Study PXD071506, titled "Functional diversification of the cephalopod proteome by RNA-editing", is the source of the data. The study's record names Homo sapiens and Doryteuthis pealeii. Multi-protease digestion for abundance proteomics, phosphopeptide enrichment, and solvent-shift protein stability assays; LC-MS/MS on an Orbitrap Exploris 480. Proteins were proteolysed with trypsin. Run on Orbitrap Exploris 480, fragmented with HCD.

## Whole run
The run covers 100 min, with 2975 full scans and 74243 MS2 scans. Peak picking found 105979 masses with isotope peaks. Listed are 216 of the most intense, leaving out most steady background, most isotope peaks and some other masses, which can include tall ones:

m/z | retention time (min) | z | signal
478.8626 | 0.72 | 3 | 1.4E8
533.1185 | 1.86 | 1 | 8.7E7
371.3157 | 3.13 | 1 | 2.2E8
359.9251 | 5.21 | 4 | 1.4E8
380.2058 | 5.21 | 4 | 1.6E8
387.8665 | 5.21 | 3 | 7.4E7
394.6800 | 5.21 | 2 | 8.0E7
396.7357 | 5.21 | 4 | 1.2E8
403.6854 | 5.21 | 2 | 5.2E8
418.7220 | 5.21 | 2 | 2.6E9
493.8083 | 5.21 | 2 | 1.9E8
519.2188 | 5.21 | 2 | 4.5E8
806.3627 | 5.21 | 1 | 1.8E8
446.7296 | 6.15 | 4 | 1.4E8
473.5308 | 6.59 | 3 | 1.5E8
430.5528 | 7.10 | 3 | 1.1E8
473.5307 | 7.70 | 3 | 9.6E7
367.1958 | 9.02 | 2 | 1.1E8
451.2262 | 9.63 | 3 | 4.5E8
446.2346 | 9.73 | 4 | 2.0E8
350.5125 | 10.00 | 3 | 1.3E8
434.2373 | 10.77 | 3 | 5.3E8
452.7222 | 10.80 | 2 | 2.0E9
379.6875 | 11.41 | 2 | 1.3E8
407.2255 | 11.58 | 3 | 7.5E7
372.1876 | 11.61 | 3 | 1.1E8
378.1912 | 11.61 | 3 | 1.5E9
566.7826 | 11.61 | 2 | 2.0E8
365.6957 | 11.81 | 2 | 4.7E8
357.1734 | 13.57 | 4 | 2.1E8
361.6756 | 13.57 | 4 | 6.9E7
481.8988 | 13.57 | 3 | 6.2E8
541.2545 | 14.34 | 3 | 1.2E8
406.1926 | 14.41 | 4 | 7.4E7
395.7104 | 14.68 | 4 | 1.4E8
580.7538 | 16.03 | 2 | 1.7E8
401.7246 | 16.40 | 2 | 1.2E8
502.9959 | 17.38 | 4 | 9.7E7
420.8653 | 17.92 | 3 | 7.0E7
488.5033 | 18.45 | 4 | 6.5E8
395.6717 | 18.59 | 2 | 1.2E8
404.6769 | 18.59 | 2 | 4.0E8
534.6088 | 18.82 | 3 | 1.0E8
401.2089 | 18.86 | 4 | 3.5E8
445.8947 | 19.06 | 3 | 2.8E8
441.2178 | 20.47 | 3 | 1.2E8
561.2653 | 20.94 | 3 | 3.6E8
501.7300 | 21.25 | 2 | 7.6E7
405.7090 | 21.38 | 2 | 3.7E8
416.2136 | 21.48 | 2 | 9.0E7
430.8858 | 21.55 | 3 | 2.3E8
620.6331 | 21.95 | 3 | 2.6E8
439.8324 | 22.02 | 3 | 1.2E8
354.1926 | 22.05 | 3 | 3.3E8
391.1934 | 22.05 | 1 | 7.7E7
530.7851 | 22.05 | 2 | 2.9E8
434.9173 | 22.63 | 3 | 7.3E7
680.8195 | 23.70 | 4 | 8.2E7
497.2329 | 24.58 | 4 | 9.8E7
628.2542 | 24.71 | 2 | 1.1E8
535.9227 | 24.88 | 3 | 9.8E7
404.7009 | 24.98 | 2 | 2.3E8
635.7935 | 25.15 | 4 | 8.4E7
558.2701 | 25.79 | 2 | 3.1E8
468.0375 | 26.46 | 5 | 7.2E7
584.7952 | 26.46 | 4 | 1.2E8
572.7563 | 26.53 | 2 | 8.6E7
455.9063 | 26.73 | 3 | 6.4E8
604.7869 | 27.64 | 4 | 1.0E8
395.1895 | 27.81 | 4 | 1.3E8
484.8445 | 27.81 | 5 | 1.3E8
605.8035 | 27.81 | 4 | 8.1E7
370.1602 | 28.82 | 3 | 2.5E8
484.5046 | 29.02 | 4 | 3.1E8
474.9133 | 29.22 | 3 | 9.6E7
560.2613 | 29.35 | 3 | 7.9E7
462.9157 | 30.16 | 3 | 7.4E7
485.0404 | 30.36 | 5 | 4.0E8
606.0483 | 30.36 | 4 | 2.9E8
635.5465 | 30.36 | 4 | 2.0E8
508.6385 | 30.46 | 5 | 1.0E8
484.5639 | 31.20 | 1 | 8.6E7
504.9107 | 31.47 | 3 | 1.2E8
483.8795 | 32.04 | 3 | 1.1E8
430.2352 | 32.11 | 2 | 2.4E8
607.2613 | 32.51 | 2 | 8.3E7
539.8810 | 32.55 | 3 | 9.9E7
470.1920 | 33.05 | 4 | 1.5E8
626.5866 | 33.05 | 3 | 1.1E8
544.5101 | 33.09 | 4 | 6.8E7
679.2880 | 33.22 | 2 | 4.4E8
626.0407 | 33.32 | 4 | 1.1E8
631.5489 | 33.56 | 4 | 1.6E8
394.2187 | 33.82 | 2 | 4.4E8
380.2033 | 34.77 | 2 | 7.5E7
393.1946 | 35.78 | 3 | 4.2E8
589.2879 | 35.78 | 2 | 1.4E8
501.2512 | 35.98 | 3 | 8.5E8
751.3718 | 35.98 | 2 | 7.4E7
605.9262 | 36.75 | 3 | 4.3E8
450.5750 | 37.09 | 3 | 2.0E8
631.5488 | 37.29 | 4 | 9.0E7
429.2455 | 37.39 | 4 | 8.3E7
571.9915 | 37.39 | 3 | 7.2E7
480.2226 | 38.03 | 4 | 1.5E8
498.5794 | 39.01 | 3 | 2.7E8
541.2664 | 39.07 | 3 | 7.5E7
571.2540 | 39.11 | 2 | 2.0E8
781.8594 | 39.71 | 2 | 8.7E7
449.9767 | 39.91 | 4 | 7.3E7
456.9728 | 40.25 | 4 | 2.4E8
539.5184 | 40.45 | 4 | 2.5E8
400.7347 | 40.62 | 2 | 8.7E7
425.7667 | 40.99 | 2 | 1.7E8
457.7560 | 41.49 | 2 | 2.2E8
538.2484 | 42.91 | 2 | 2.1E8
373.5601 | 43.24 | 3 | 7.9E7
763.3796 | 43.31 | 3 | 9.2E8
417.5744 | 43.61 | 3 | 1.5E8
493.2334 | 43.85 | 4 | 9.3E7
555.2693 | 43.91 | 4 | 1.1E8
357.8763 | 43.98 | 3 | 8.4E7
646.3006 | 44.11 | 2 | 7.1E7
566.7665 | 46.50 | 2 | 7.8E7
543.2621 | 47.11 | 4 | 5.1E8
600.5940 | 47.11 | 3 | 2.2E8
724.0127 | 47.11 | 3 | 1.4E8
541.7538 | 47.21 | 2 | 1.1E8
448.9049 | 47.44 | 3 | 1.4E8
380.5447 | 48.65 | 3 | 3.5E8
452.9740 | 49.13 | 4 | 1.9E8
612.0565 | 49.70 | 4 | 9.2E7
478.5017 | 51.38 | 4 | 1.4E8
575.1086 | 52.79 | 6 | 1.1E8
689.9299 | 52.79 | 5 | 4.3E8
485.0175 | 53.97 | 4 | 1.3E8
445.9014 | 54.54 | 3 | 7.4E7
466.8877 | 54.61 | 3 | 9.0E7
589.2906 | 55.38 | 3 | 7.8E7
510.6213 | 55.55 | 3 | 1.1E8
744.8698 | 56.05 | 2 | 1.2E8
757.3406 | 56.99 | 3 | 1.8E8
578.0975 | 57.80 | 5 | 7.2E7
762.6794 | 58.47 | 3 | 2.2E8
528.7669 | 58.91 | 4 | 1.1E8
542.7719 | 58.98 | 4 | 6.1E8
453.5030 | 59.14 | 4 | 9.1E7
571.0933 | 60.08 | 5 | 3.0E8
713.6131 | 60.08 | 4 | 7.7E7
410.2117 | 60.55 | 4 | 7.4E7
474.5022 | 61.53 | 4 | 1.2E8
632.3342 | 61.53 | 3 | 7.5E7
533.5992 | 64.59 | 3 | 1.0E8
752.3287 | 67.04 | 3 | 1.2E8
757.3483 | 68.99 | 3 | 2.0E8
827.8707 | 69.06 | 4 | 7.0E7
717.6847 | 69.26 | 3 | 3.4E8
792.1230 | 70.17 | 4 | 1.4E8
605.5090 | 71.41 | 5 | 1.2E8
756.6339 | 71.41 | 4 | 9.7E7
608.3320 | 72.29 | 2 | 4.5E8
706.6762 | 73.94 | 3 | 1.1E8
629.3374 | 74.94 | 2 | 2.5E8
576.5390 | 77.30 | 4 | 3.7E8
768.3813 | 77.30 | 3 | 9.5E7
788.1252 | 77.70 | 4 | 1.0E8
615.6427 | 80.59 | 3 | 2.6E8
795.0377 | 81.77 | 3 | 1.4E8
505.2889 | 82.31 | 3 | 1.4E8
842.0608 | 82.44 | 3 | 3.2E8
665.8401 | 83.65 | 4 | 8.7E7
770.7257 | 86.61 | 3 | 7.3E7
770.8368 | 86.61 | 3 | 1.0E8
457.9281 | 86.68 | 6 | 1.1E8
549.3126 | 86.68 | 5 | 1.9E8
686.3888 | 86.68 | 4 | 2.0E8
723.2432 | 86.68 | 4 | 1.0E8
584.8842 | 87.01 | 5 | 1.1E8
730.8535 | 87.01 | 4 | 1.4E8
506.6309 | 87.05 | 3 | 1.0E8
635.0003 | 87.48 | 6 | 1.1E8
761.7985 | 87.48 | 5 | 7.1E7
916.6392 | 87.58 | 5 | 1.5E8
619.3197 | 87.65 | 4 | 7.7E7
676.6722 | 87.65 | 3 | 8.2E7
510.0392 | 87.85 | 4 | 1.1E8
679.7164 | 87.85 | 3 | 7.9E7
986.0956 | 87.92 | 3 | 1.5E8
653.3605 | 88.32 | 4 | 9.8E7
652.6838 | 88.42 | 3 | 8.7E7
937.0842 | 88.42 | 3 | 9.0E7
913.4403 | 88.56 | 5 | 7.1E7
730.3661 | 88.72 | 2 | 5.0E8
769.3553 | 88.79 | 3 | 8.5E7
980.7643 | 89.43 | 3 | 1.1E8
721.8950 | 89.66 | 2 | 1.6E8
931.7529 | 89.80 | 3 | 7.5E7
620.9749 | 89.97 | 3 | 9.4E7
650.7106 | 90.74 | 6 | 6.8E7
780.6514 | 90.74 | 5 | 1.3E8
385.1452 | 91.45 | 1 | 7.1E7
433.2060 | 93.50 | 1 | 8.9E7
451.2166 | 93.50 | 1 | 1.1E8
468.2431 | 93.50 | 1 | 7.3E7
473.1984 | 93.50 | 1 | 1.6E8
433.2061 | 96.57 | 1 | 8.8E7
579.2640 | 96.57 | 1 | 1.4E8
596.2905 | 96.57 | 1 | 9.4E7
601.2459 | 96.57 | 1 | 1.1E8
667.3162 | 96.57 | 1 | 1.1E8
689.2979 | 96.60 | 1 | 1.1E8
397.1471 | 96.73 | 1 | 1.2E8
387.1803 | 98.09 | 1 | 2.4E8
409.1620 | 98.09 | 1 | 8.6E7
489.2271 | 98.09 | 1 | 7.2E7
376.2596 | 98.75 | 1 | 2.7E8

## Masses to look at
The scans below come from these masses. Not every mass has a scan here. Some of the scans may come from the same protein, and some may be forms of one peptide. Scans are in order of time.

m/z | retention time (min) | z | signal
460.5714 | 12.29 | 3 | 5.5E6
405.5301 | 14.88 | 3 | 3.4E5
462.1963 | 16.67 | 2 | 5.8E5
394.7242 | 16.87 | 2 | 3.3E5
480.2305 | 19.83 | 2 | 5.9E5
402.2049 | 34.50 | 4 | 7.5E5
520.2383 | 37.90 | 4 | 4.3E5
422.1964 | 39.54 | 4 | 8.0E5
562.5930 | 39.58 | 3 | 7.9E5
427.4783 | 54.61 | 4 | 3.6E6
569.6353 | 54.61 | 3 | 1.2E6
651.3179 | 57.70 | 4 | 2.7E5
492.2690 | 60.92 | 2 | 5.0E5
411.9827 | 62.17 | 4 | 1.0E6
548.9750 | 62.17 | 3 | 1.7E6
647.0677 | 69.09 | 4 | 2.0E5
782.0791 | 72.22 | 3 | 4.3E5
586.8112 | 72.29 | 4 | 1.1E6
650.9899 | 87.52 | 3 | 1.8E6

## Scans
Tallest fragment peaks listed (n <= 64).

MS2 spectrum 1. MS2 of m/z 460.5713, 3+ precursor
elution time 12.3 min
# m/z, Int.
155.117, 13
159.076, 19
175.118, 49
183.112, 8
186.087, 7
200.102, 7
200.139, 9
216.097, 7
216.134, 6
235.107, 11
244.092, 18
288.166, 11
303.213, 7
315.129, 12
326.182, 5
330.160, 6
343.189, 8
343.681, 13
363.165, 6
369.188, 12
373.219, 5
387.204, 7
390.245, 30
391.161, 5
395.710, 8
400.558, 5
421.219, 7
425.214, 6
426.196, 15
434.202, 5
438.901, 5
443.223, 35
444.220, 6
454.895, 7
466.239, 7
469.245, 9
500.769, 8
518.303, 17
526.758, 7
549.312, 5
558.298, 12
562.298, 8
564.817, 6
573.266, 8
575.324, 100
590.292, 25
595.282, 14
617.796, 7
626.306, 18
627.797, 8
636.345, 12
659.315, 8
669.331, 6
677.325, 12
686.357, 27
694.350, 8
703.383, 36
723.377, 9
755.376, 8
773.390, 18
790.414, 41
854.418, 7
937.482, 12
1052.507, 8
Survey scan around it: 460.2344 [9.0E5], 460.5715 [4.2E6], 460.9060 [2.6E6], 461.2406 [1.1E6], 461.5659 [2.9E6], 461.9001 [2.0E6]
Possible peptides:
* KSKSMDLGSSPSR [50%]
From: Isoform 5 of Partitioning defective 3 homolog (PARD3, Q8TEW0-5, Homo sapiens), if the peptide is right
Fragment annotation: y1 (175.118) | b2 (216.134) | b6-H2O++ (330.160) | y7-H2O++ (343.189) | y7-NH3++ (343.681) | b7-NH3++ (387.204) | b7++ (395.710) | precursor-NH3+++ (454.895) | b5 (562.298) | y6-NH3 (573.266) | y6 (590.292) | y12-NH3++ (617.796) | y12++ (626.306) | b6-H2O (659.315) | b6 (677.325) | y7-NH3 (686.357) | y7 (703.383) | b7-NH3 (773.390) | b7 (790.414)
Likely also present: KANSQMKEYQR, charge 3, m/z 461.57; its peaks: b2 (200.139) | y3 (466.239) | y4 (595.282) | y5 (723.377) | y6 (854.418)

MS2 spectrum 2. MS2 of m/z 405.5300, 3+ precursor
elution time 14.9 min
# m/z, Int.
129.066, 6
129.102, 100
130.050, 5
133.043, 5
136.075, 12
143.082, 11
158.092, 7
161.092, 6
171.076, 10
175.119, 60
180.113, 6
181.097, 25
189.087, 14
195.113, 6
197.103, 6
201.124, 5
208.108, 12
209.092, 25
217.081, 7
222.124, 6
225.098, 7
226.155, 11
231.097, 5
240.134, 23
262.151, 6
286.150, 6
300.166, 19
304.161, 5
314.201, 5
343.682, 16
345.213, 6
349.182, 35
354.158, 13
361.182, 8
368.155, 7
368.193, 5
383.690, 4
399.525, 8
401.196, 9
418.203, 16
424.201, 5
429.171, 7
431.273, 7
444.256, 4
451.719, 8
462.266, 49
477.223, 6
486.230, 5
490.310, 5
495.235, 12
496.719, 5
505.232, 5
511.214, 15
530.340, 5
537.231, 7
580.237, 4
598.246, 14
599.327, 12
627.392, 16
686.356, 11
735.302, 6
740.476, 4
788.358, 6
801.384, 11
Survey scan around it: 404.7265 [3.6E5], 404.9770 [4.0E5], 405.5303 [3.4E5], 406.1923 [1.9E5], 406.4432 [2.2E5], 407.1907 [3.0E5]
Possible peptides:
* QPSTDSHISSR [99%]
From: Anion exchange protein (A4K8Z5, Doryteuthis pealeii)
Fragment annotation: y1-NH3 (158.092) | internal ST-CO (161.092) | internal ST-H2O (171.076) | y1 (175.119) | internal ST (189.087) | internal SH-CO (197.103) | internal IS (201.124) | b2-H2O (208.108) | b2-NH3 (209.092) | internal TD (217.081) | internal SH (225.098) | y2 (262.151) | y5++ (300.166) | y6++ (343.682) | y3 (349.182) | b7-H2O++ (368.155) | precursor-H2O+++ (399.525) | y7++ (401.196) | y4-H2O (444.256) | y8++ (451.719) | y4 (462.266) | b9++ (477.223) | y9-H2O++ (486.230) | y9++ (495.235) | b5-H2O (511.214) | b6-H2O (598.246) | y5 (599.327) | y6 (686.356) | b7-H2O (735.302) | y7 (801.384)

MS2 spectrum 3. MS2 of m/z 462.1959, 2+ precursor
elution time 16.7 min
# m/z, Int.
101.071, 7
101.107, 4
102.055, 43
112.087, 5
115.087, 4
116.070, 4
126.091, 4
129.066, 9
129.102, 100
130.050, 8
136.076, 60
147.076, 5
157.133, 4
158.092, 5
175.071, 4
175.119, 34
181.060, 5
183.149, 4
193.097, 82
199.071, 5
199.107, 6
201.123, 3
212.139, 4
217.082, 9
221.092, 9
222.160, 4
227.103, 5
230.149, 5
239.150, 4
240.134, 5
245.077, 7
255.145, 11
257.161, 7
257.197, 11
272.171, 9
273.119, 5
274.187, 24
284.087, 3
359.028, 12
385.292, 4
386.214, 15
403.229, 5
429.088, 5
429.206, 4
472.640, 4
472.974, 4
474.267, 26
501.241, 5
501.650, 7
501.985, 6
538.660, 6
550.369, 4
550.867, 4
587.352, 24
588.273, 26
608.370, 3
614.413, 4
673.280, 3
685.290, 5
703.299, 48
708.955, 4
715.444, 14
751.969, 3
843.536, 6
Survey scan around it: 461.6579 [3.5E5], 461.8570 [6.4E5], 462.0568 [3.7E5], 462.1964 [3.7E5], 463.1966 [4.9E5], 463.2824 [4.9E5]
Possible peptides:
* GYDSDNPR [95%]
From: Methylmalonyl-CoA mutase, mitochondrial (MMUT, P22033, Homo sapiens)
Fragment annotation: Imm-R-NH3 (112.087) | Imm-Y (136.076) | y1-NH3 (158.092) | y1 (175.119) | a2 (193.097) | b2 (221.092) | y2-NH3 (255.145) | y2 (272.171) | y3 (386.214) | y4 (501.241) | y5 (588.273) | y6-H2O (685.290) | y6 (703.299)

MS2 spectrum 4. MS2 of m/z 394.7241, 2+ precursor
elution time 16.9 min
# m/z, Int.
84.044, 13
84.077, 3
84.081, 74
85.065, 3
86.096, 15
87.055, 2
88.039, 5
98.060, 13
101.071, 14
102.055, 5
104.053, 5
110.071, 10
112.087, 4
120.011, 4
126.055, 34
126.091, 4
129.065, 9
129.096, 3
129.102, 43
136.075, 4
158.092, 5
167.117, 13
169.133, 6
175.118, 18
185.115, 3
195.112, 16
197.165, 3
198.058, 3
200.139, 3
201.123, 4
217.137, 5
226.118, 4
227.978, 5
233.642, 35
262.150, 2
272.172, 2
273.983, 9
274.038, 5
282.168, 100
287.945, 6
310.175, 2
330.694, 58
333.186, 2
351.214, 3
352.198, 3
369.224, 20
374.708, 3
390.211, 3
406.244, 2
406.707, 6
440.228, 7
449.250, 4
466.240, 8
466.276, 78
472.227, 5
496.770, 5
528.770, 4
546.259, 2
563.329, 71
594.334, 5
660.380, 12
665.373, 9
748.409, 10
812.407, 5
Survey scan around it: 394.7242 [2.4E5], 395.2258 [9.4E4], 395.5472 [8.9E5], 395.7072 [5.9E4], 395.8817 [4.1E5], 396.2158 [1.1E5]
Possible peptides:
* QPPPPPR [95%]
From: H2.0-like homeobox protein (HLX, Q14774, Homo sapiens) (or a close relative)
Fragment annotation: Imm-Q-NH3 (84.044) | a1 (101.071) | Imm-R-NH3 (112.087) | y1-NH3 (158.092) | internal PP-CO (167.117) | y1 (175.118) | internal PP (195.112) | b2 (226.118) | y4++ (233.642) | y2 (272.172) | y5++ (282.168) | y6++ (330.694) | y3-H2O (351.214) | y3-NH3 (352.198) | y3 (369.224) | y4-NH3 (449.250) | y4 (466.276) | y5 (563.329) | y6 (660.380)

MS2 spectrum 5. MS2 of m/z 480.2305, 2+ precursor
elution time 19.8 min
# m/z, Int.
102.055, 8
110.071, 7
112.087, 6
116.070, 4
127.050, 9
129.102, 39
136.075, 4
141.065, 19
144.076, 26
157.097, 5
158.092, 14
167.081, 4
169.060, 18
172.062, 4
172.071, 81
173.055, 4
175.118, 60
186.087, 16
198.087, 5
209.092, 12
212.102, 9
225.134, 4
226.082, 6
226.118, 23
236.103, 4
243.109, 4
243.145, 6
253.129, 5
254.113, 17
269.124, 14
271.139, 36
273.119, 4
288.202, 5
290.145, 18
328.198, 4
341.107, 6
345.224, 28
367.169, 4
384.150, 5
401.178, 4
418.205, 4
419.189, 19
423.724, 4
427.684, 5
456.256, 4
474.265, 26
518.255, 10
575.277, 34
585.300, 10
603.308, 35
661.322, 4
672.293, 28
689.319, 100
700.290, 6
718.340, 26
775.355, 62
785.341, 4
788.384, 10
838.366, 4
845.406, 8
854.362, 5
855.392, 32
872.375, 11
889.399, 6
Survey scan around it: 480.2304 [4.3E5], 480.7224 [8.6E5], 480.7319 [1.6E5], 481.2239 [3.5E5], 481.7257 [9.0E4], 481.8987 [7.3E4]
Possible peptides:
* NGVNGVEDR [99%]
From: Dihydropyrimidinase (DPYS, Q14117, Homo sapiens)
Fragment annotation: Imm-E (102.055) | Imm-R-NH3 (112.087) | internal GV-CO (129.102) | a2 (144.076) | internal GV (157.097) | y1-NH3 (158.092) | b2 (172.071) | y1 (175.118) | a3 (243.145) | b3-H2O (253.129) | b3-NH3 (254.113) | b3 (271.139) | y2-NH3 (273.119) | y2 (290.145) | b4-H2O (367.169) | y3-H2O (401.178) | y3 (419.189) | y4 (518.255) | y5 (575.277) | y6-NH3 (672.293) | y6 (689.319) | b8 (785.341) | y7 (788.384) | y8 (845.406)

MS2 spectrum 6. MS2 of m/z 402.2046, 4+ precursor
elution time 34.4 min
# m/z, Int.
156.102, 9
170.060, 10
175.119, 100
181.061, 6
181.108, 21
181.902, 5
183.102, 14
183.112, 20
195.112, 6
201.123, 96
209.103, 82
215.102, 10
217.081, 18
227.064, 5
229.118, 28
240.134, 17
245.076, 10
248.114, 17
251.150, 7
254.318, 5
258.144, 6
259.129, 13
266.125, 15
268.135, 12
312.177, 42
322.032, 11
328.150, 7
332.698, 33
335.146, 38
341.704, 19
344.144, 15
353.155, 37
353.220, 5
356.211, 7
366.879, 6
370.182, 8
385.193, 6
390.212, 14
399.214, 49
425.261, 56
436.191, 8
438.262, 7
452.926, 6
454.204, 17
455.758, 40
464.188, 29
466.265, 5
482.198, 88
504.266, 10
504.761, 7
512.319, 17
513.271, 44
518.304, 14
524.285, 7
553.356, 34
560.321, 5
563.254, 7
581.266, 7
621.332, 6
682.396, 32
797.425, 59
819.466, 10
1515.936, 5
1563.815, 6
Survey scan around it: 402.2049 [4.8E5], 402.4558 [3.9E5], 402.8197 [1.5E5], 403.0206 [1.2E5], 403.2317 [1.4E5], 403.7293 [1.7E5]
Possible peptides:
* HAGSEVDLDEKLHR [99%]
From: Anion exchange protein (A4K8Z5, Doryteuthis pealeii)
Fragment annotation: y1 (175.119) | a2 (181.108) | internal EV-CO (201.123) | b2 (209.103) | internal VD (215.102) | internal SE (217.081) | internal DE-H2O (227.064) | internal EV (229.118) | internal EK-H2O (240.134) | internal DE (245.076) | b3-H2O (248.114) | internal LH (251.150) | internal EK (258.144) | b3 (266.125) | y2 (312.177) | y5-H2O++ (332.698) | b4-H2O (335.146) | y5++ (341.704) | internal EVD (344.144) | b4 (353.155) | y6-H2O++ (390.212) | y6++ (399.214) | y3 (425.261) | a5 (454.204) | y7++ (455.758) | b5-H2O (464.188) | b5 (482.198) | y8-H2O++ (504.266) | y8-NH3++ (504.761) | y8++ (513.271) | y4 (553.356) | b6-H2O (563.254) | b6 (581.266) | y5 (682.396) | y6 (797.425)

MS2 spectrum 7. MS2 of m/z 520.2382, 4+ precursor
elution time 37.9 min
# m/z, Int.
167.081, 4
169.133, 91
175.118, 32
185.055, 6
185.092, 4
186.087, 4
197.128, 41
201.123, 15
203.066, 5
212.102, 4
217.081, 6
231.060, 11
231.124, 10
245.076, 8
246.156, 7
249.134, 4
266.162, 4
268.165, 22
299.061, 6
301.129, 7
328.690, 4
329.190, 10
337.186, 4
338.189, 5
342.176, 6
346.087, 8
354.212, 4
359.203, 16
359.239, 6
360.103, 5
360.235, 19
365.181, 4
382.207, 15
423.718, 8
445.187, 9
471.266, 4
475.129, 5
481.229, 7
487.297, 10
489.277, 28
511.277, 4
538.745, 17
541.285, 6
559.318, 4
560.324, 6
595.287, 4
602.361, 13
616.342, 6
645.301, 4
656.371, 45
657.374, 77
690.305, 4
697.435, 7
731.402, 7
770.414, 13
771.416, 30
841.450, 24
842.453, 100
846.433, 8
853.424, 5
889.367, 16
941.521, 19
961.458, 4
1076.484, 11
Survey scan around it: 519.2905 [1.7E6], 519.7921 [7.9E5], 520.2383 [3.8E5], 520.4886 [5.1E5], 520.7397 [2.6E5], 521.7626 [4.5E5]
Possible peptides: unknown

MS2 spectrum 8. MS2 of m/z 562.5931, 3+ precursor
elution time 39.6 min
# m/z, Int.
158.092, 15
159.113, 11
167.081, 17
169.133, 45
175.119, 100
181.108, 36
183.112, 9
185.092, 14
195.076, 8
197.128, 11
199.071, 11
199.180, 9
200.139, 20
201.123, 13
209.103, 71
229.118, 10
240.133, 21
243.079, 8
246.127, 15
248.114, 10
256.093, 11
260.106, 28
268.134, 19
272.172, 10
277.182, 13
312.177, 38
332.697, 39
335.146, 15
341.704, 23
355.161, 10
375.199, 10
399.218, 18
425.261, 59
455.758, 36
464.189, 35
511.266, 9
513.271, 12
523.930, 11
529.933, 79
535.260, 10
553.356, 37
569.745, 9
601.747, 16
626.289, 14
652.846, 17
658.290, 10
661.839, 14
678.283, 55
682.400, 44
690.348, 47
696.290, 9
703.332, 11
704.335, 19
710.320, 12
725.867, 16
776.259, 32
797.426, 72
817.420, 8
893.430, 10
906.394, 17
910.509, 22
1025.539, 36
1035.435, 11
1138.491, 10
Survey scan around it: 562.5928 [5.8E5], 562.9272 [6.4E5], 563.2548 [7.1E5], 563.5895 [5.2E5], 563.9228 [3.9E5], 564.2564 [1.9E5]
Relative to scan 6, this peptide measures about 79.97 Da heavier. The peaks in common include that scan's y3, y4, y5, y5++, y6, y6++, y7++ and y8++.
Possible peptides:
* HAGS[+79.9663]EVDLDEKLHR [99%]
From: Anion exchange protein (A4K8Z5, Doryteuthis pealeii)
Fragment annotation: y1-NH3 (158.092) | y1 (175.119) | a2 (181.108) | internal EV-CO (201.123) | b2 (209.103) | internal EV (229.118) | b3-H2O (248.114) | y4++ (277.182) | y2 (312.177) | y5-H2O++ (332.697) | b4-H3PO4 (335.146) | y5++ (341.704) | y6++ (399.218) | y3 (425.261) | y7++ (455.758) | b5-H3PO4 (464.189) | y8++ (513.271) | precursor-H3PO4+++ (529.933) | y4 (553.356) | y11-H3PO4++ (661.839) | b7-H3PO4 (678.283) | y5 (682.400) | y12-H3PO4++ (690.348) | y13-H3PO4++ (725.867) | b7 (776.259) | y6 (797.426) | b9-H3PO4 (906.394) | y7 (910.509) | y8 (1025.539) | b10-H3PO4 (1035.435)

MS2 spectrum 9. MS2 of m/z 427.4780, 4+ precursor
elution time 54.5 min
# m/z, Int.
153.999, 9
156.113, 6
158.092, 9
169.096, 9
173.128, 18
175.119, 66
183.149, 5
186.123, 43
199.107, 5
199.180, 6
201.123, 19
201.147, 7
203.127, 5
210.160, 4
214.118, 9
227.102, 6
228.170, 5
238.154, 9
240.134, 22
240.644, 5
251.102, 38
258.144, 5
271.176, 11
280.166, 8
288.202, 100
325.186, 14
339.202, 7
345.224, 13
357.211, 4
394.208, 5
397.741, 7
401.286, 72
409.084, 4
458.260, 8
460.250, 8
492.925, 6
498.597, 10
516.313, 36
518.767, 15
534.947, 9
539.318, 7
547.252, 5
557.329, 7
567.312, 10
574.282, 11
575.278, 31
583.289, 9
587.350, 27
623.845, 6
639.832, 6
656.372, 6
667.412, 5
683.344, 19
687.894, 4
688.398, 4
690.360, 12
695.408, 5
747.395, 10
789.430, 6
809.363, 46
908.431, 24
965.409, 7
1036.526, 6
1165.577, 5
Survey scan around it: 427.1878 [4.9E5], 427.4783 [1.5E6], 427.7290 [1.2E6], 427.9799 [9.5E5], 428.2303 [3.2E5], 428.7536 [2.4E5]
Possible peptides:
* NVKSLEKVC[+119.0041]ADLIR [90%]
From: Small ribosomal subunit protein uS10 (RPS20, P60866, Homo sapiens)
Fragment annotation: y1-NH3 (158.092) | internal SL-CO (173.128) | y1 (175.119) | a2 (186.123) | internal SL (201.123) | y3++ (201.147) | b2 (214.118) | internal VK (228.170) | internal EK-H2O (240.134) | internal EK (258.144) | y2-NH3 (271.176) | y2 (288.202) | b3-NH3 (325.186) | internal EKV-H2O (339.202) | internal EKV (357.211) | y3 (401.286) | internal C[+119.0041]AD (409.084) | internal KSLE (458.260) | y12+++ (498.597) | y4 (516.313) | y8++ (518.767) | y9-H2O++ (574.282) | y9++ (583.289) | y5 (587.350) | y10++ (639.832) | y11++ (683.344) | y12++ (747.395) | y6 (809.363) | y7 (908.431) | y8 (1036.526) | y9 (1165.577)

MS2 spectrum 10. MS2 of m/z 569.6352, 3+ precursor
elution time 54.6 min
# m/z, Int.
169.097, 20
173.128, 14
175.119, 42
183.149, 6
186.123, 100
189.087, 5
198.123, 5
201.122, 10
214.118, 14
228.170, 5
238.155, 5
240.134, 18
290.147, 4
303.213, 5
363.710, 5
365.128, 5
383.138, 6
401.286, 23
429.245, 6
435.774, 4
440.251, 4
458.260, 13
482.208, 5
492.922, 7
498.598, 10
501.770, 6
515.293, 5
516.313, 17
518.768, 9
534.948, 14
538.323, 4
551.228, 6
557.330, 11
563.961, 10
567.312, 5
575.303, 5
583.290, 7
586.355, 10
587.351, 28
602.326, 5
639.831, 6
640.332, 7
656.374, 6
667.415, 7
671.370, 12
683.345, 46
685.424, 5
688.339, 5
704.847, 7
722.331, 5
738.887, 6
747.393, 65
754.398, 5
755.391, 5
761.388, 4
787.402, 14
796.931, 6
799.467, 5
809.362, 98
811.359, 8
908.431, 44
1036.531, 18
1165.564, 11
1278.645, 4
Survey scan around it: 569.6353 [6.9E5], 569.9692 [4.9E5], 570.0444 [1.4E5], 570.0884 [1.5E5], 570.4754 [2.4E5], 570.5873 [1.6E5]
Same neutral mass as scan 9, in a different charge state and at about the same time. Recurring here: scan 9's y8, y8++, y9, y9++, y10++, y11++, y12++ and y12+++.
Possible peptides:
* NVKSLEKVC[+119.0041]ADLIR [90%]
From: Small ribosomal subunit protein uS10 (RPS20, P60866, Homo sapiens)
Fragment annotation: internal SL-CO (173.128) | y1 (175.119) | a2 (186.123) | internal SL (201.122) | b2 (214.118) | internal VK (228.170) | y3 (401.286) | b4 (429.245) | internal KSLE (458.260) | y12+++ (498.598) | y4 (516.313) | y8++ (518.768) | precursor-NH3+++ (563.961) | y9++ (583.290) | y5 (587.351) | y10++ (639.831) | y10++ M+1 (640.332) | b6 (671.370) | y11++ (683.345) | y12-NH3++ (738.887) | y12++ (747.393) | y13++ (796.931) | b7 (799.467) | y6 (809.362) | y7 (908.431) | y8 (1036.531) | y9 (1165.564) | y10 (1278.645)

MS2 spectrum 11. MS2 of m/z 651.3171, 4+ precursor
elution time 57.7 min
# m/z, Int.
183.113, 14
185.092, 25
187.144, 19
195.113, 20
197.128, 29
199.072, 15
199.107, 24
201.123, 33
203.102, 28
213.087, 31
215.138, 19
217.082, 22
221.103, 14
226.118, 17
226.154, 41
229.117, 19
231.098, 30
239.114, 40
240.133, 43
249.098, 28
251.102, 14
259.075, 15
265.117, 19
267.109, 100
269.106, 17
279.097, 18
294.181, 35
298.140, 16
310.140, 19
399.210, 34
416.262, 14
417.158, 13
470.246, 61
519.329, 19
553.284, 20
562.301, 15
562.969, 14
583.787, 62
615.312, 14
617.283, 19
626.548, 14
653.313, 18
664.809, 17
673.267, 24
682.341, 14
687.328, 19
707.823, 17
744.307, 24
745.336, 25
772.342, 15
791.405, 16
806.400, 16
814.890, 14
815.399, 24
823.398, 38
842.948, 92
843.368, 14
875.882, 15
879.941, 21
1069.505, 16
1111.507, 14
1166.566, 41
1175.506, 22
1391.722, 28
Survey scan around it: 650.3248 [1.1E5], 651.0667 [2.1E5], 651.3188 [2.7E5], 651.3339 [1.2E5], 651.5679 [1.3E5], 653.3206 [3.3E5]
Possible peptides:
* VPTESEEALTLQKSDLDQM[+15.9949]ASHR picked at isotope +1 [90%]
From: Anion exchange protein (A4K8Z5, Doryteuthis pealeii)
Fragment annotation: b2 (197.128) | y3 (399.210) | internal SEEA (417.158) | y4 (470.246) | y5-CH4SO (553.284) | y5 (617.283) | internal PTESEE (673.267) | y12-NH3++ (707.823) | y6 (745.336) | b7 (772.342) | y14-CH4SO++ (791.405) | b15-NH3++ (806.400) | b15++ (814.890) | y14++ (823.398) | b8 (843.368) | y15++ (879.941) | y10-CH4SO (1111.507) | y10 (1175.506)

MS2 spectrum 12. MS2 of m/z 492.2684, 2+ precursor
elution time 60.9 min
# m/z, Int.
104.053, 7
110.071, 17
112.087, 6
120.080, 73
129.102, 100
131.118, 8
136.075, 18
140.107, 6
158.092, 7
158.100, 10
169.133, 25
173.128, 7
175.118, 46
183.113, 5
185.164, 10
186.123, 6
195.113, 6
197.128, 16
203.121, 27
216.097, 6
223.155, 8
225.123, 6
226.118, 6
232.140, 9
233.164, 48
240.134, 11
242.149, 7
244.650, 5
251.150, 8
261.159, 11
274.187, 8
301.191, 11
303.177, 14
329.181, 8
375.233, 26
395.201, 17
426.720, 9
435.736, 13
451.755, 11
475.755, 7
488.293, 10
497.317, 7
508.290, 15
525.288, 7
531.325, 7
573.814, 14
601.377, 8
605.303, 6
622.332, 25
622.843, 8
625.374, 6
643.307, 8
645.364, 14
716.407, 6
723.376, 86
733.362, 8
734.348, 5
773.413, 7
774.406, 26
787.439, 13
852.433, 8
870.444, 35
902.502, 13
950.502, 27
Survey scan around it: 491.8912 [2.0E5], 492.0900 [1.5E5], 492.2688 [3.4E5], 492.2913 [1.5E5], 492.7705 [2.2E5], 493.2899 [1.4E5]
Possible peptides:
* IFTNLYGR [99%]
From: NADH dehydrogenase [ubiquinone] flavoprotein 1, mitochondrial (NDUFV1, P49821, Homo sapiens)
Fragment annotation: Imm-R-NH3 (112.087) | Imm-F (120.080) | Imm-Y (136.075) | y1-NH3 (158.092) | y1 (175.118) | internal TN (216.097) | y2 (232.140) | a2 (233.164) | b2 (261.159) | internal TNL (329.181) | y3 (395.201) | y7-H2O++ (426.720) | y4 (508.290) | y5-NH3 (605.303) | y5 (622.332) | y6 (723.376) | y7-H2O (852.433) | y7 (870.444)

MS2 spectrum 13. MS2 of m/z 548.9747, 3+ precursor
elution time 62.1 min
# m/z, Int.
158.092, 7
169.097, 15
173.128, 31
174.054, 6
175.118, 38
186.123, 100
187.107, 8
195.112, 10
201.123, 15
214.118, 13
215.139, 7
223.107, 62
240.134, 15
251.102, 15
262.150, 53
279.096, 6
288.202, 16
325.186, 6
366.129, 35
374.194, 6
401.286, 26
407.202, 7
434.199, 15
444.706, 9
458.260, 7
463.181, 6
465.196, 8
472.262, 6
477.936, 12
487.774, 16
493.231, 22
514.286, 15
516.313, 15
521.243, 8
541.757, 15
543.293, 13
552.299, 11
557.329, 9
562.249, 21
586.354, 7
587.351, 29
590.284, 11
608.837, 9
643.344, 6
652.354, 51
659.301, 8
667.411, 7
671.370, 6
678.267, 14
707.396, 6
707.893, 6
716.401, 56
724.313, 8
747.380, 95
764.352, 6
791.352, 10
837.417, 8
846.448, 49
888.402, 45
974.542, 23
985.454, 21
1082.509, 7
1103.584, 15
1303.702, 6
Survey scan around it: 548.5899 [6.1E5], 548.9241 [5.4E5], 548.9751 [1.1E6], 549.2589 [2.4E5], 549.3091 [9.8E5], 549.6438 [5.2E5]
Against scan 9, this peptide measures about 61.98 Da lighter. Shared peaks include that scan's b2, y1, y2, y3, y4 and y5. Shifted by that mass, divided by the ion's charge: that scan's y6 to 747.380, y7 to 846.448, y8 to 974.542, y8++ to 487.774, y9 to 1103.584.
Possible peptides:
* NVKSLEKVC[+57.0215]ADLIR [99%]
From: Small ribosomal subunit protein uS10 (RPS20, P60866, Homo sapiens)
Fragment annotation: y1-NH3 (158.092) | internal SL-CO (173.128) | y1 (175.118) | a2 (186.123) | internal SL (201.123) | b2 (214.118) | y2 (288.202) | b3-NH3 (325.186) | y6++ (374.194) | y3 (401.286) | internal KSLE (458.260) | y12+++ (477.936) | y8++ (487.774) | y4 (516.313) | precursor-NH3+++ (543.293) | y9++ (552.299) | y5 (587.351) | y10++ (608.837) | y11-H2O++ (643.344) | y11++ (652.354) | b6 (671.370) | y12-H2O++ (707.396) | y12-NH3++ (707.893) | y12++ (716.401) | y6 (747.380) | y7 (846.448) | y8 (974.542) | y9 (1103.584) | y11 (1303.702)

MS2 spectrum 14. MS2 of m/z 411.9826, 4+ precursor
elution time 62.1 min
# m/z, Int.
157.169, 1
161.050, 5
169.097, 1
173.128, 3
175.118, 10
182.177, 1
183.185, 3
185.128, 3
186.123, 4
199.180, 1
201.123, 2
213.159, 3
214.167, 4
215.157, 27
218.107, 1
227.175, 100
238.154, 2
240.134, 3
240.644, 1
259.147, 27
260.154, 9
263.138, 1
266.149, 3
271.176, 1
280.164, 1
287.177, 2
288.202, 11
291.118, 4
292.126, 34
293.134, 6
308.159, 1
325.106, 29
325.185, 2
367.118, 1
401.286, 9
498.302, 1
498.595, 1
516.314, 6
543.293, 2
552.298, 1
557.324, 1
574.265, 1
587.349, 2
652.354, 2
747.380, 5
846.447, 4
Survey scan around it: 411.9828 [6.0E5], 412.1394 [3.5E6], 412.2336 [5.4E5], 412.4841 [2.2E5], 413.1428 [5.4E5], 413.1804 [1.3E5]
The same neutral mass as scan 13, in a different charge state and at about the same time. Shared peaks include scan 13's y2, y3, y4, y5, y6, y7, y9++ and y11++.
Possible peptides:
* NVKSLEKVC[+57.0215]ADLIR [99%]
From: Small ribosomal subunit protein uS10 (RPS20, P60866, Homo sapiens)
Fragment annotation: y1 (175.118) | a2 (186.123) | y2-NH3 (271.176) | y2 (288.202) | b3-NH3 (325.185) | y3 (401.286) | y4-H2O (498.302) | y4 (516.314) | y9-H2O++ (543.293) | y9++ (552.298) | y5 (587.349) | y11++ (652.354) | y6 (747.380) | y7 (846.447)

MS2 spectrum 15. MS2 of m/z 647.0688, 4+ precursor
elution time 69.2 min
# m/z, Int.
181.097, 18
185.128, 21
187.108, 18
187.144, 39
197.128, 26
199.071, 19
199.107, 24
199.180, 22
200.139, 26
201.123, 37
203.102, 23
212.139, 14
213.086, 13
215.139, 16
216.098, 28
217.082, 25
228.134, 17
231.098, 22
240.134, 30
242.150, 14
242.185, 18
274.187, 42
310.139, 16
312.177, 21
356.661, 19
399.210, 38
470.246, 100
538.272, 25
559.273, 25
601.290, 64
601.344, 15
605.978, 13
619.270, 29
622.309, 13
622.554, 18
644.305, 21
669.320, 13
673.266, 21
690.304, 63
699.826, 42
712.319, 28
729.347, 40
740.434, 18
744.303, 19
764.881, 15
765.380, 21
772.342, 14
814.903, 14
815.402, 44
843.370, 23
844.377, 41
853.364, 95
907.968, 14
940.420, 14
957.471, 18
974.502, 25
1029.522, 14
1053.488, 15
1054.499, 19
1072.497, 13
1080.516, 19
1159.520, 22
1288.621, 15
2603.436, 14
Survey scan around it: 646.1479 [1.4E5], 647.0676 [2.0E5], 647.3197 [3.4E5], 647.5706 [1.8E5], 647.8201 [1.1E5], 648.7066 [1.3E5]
Possible peptides:
* VPTESEEALTLQKSDLDQMASHR [99%]
From: Anion exchange protein (A4K8Z5, Doryteuthis pealeii)
Fragment annotation: b2 (197.128) | y2 (312.177) | y6-NH3++ (356.661) | y3 (399.210) | y4 (470.246) | y5 (601.290) | y11++ (644.305) | internal PTESEE (673.266) | y12-NH3++ (699.826) | y6-NH3 (712.319) | y6 (729.347) | y13++ (764.881) | y13++ M+1 (765.380) | b7 (772.342) | b15++ (814.903) | y14++ (815.402) | b8 (843.370) | y7 (844.377) | y8-NH3 (940.420) | y8 (957.471) | y9 (1072.497) | y10 (1159.520)

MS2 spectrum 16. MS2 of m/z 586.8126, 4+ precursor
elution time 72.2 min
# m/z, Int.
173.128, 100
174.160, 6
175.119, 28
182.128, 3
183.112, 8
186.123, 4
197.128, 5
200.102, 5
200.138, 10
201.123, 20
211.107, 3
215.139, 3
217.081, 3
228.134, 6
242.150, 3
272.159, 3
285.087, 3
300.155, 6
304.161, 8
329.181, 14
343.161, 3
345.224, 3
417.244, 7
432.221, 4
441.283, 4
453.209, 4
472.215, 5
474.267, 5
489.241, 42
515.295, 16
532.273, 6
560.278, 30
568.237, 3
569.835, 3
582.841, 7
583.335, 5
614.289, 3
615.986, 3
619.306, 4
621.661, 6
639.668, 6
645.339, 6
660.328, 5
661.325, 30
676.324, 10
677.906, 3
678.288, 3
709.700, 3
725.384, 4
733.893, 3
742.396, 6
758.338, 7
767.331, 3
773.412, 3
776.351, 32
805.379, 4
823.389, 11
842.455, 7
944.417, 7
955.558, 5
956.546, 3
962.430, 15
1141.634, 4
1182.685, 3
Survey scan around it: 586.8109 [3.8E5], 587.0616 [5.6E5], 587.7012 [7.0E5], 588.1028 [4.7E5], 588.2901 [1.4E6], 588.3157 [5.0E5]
Possible peptides:
* SIQVDGKTIKAQIWDTAGQER [99%]
From: Ras-related protein Rab-11B (RAB11B, Q15907, Homo sapiens) (or a close relative)
Fragment annotation: a2 (173.128) | y1 (175.119) | b2-H2O (183.112) | internal GK (186.123) | internal TI-H2O (197.128) | internal AQ (200.102) | internal KA (200.138) | b2 (201.123) | internal TI (215.139) | internal DT (217.081) | internal QV (228.134) | internal IQ (242.150) | y2 (304.161) | b3 (329.181) | internal QVD (343.161) | y3 (432.221) | internal IKAQ (441.283) | y4-NH3 (472.215) | y4 (489.241) | y5 (560.278) | y17+++ (639.668) | y6 (661.325) | y7-H2O (758.338) | y7 (776.351) | b15++ (842.455) | y8-H2O (944.417) | y8 (962.430)

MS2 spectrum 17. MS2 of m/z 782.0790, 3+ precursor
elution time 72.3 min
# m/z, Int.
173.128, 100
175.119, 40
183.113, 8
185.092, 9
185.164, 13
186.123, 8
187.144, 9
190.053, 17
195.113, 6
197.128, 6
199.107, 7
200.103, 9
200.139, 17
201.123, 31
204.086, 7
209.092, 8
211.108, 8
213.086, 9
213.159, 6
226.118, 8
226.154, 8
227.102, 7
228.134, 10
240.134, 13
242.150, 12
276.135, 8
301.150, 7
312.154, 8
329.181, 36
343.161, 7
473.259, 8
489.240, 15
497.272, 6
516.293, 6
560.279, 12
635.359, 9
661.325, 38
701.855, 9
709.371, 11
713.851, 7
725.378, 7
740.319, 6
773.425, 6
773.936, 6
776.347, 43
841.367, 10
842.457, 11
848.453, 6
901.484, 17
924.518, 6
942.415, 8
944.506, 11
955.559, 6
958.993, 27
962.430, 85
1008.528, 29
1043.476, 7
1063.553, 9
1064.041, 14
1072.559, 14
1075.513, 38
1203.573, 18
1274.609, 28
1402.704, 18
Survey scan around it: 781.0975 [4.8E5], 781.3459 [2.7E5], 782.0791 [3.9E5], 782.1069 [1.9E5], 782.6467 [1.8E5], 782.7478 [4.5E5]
Same neutral mass as scan 16, at another charge and at about the same time. Shared peaks include scan 16's b3, b15++, y1, y4, y5, y6, y7 and y8.
Possible peptides:
* SIQVDGKTIKAQIWDTAGQER [99%]
From: Ras-related protein Rab-11B (RAB11B, Q15907, Homo sapiens) (or a close relative)
Fragment annotation: a2 (173.128) | y1 (175.119) | b2-H2O (183.113) | internal GK (186.123) | internal AQ (200.103) | internal KA (200.139) | b2 (201.123) | internal QV (228.134) | internal IQ (242.150) | internal DGK (301.150) | b3-NH3 (312.154) | b3 (329.181) | internal QVD (343.161) | y4 (489.240) | y5 (560.279) | b12++ (635.359) | y6 (661.325) | y12++ (701.855) | y7 (776.347) | b15++ (842.457) | y16++ (901.484) | b9-H2O (924.518) | y17++ (958.993) | y8 (962.430) | y18++ (1008.528) | y19-H2O++ (1063.553) | y19-NH3++ (1064.041) | y19++ (1072.559) | y9 (1075.513) | y10 (1203.573) | y11 (1274.609) | y12 (1402.704)

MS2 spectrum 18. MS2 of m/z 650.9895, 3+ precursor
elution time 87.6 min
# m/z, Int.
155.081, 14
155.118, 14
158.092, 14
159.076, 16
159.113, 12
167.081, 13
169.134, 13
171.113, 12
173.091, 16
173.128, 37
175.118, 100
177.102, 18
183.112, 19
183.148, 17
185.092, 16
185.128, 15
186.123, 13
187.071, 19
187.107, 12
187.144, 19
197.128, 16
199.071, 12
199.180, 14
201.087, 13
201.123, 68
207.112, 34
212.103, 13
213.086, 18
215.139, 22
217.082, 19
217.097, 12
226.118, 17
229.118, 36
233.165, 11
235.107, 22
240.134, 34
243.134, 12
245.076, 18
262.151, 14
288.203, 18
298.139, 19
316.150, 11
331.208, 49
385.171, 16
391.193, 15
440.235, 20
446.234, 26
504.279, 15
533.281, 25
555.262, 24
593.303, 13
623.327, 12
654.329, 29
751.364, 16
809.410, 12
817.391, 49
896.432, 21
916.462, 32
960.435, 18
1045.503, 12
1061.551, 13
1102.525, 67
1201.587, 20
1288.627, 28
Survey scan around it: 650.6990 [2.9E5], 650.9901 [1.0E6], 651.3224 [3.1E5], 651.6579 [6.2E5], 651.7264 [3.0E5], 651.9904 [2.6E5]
Possible peptides:
* FSIDSLSVGEVYVDQHR [99%]
From: Anion exchange protein (A4K8Z5, Doryteuthis pealeii)
Fragment annotation: y1-NH3 (158.092) | y1 (175.118) | a2 (207.112) | b2-H2O (217.097) | b2 (235.107) | internal SID-H2O (298.139) | internal SID (316.150) | y3 (440.235) | y4 (555.262) | y5 (654.329) | y6 (817.391) | y7 (916.462) | y8 (1045.503) | y9 (1102.525) | y10 (1201.587) | y11 (1288.627)

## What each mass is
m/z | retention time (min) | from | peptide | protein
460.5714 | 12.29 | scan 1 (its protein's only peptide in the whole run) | KSKSMDLGSSPSR (uncertain) | PARD3, if the peptide is right (rests on one peptide)
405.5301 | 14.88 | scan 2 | QPSTDSHISSR | Anion exchange protein (A4K8Z5)
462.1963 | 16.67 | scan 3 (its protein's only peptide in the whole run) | GYDSDNPR | MMUT (rests on one peptide)
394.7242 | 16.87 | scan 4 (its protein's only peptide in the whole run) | QPPPPPR | HLX (or a close relative) (rests on one peptide)
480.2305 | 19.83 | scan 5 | NGVNGVEDR | DPYS
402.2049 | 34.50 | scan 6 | HAGSEVDLDEKLHR | Anion exchange protein (A4K8Z5)
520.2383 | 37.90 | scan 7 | not assigned | -
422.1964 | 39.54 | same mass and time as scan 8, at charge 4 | HAGS[+79.9663]EVDLDEKLHR | Anion exchange protein (A4K8Z5)
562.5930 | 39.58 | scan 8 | HAGS[+79.9663]EVDLDEKLHR | Anion exchange protein (A4K8Z5)
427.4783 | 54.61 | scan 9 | NVKSLEKVC[+119.0041]ADLIR | RPS20
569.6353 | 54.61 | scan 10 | NVKSLEKVC[+119.0041]ADLIR | RPS20
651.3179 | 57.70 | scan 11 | VPTESEEALTLQKSDLDQM[+15.9949]ASHR picked at isotope +1 | Anion exchange protein (A4K8Z5)
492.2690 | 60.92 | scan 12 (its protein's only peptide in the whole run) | IFTNLYGR | NDUFV1 (rests on one peptide)
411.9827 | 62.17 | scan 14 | NVKSLEKVC[+57.0215]ADLIR | RPS20
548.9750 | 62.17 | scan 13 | NVKSLEKVC[+57.0215]ADLIR | RPS20
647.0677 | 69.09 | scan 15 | VPTESEEALTLQKSDLDQMASHR | Anion exchange protein (A4K8Z5)
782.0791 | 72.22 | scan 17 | SIQVDGKTIKAQIWDTAGQER | RAB11B (or a close relative)
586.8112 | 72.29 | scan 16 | SIQVDGKTIKAQIWDTAGQER | RAB11B (or a close relative)
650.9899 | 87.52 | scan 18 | FSIDSLSVGEVYVDQHR | Anion exchange protein (A4K8Z5)

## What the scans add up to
- Scans 2, 6, 8, 11, 15 and 18: 4 peptides of Anion exchange protein (A4K8Z5, Doryteuthis pealeii). These scans cover residues 87-103, 234-244 and 397-433 of its 1481 residues.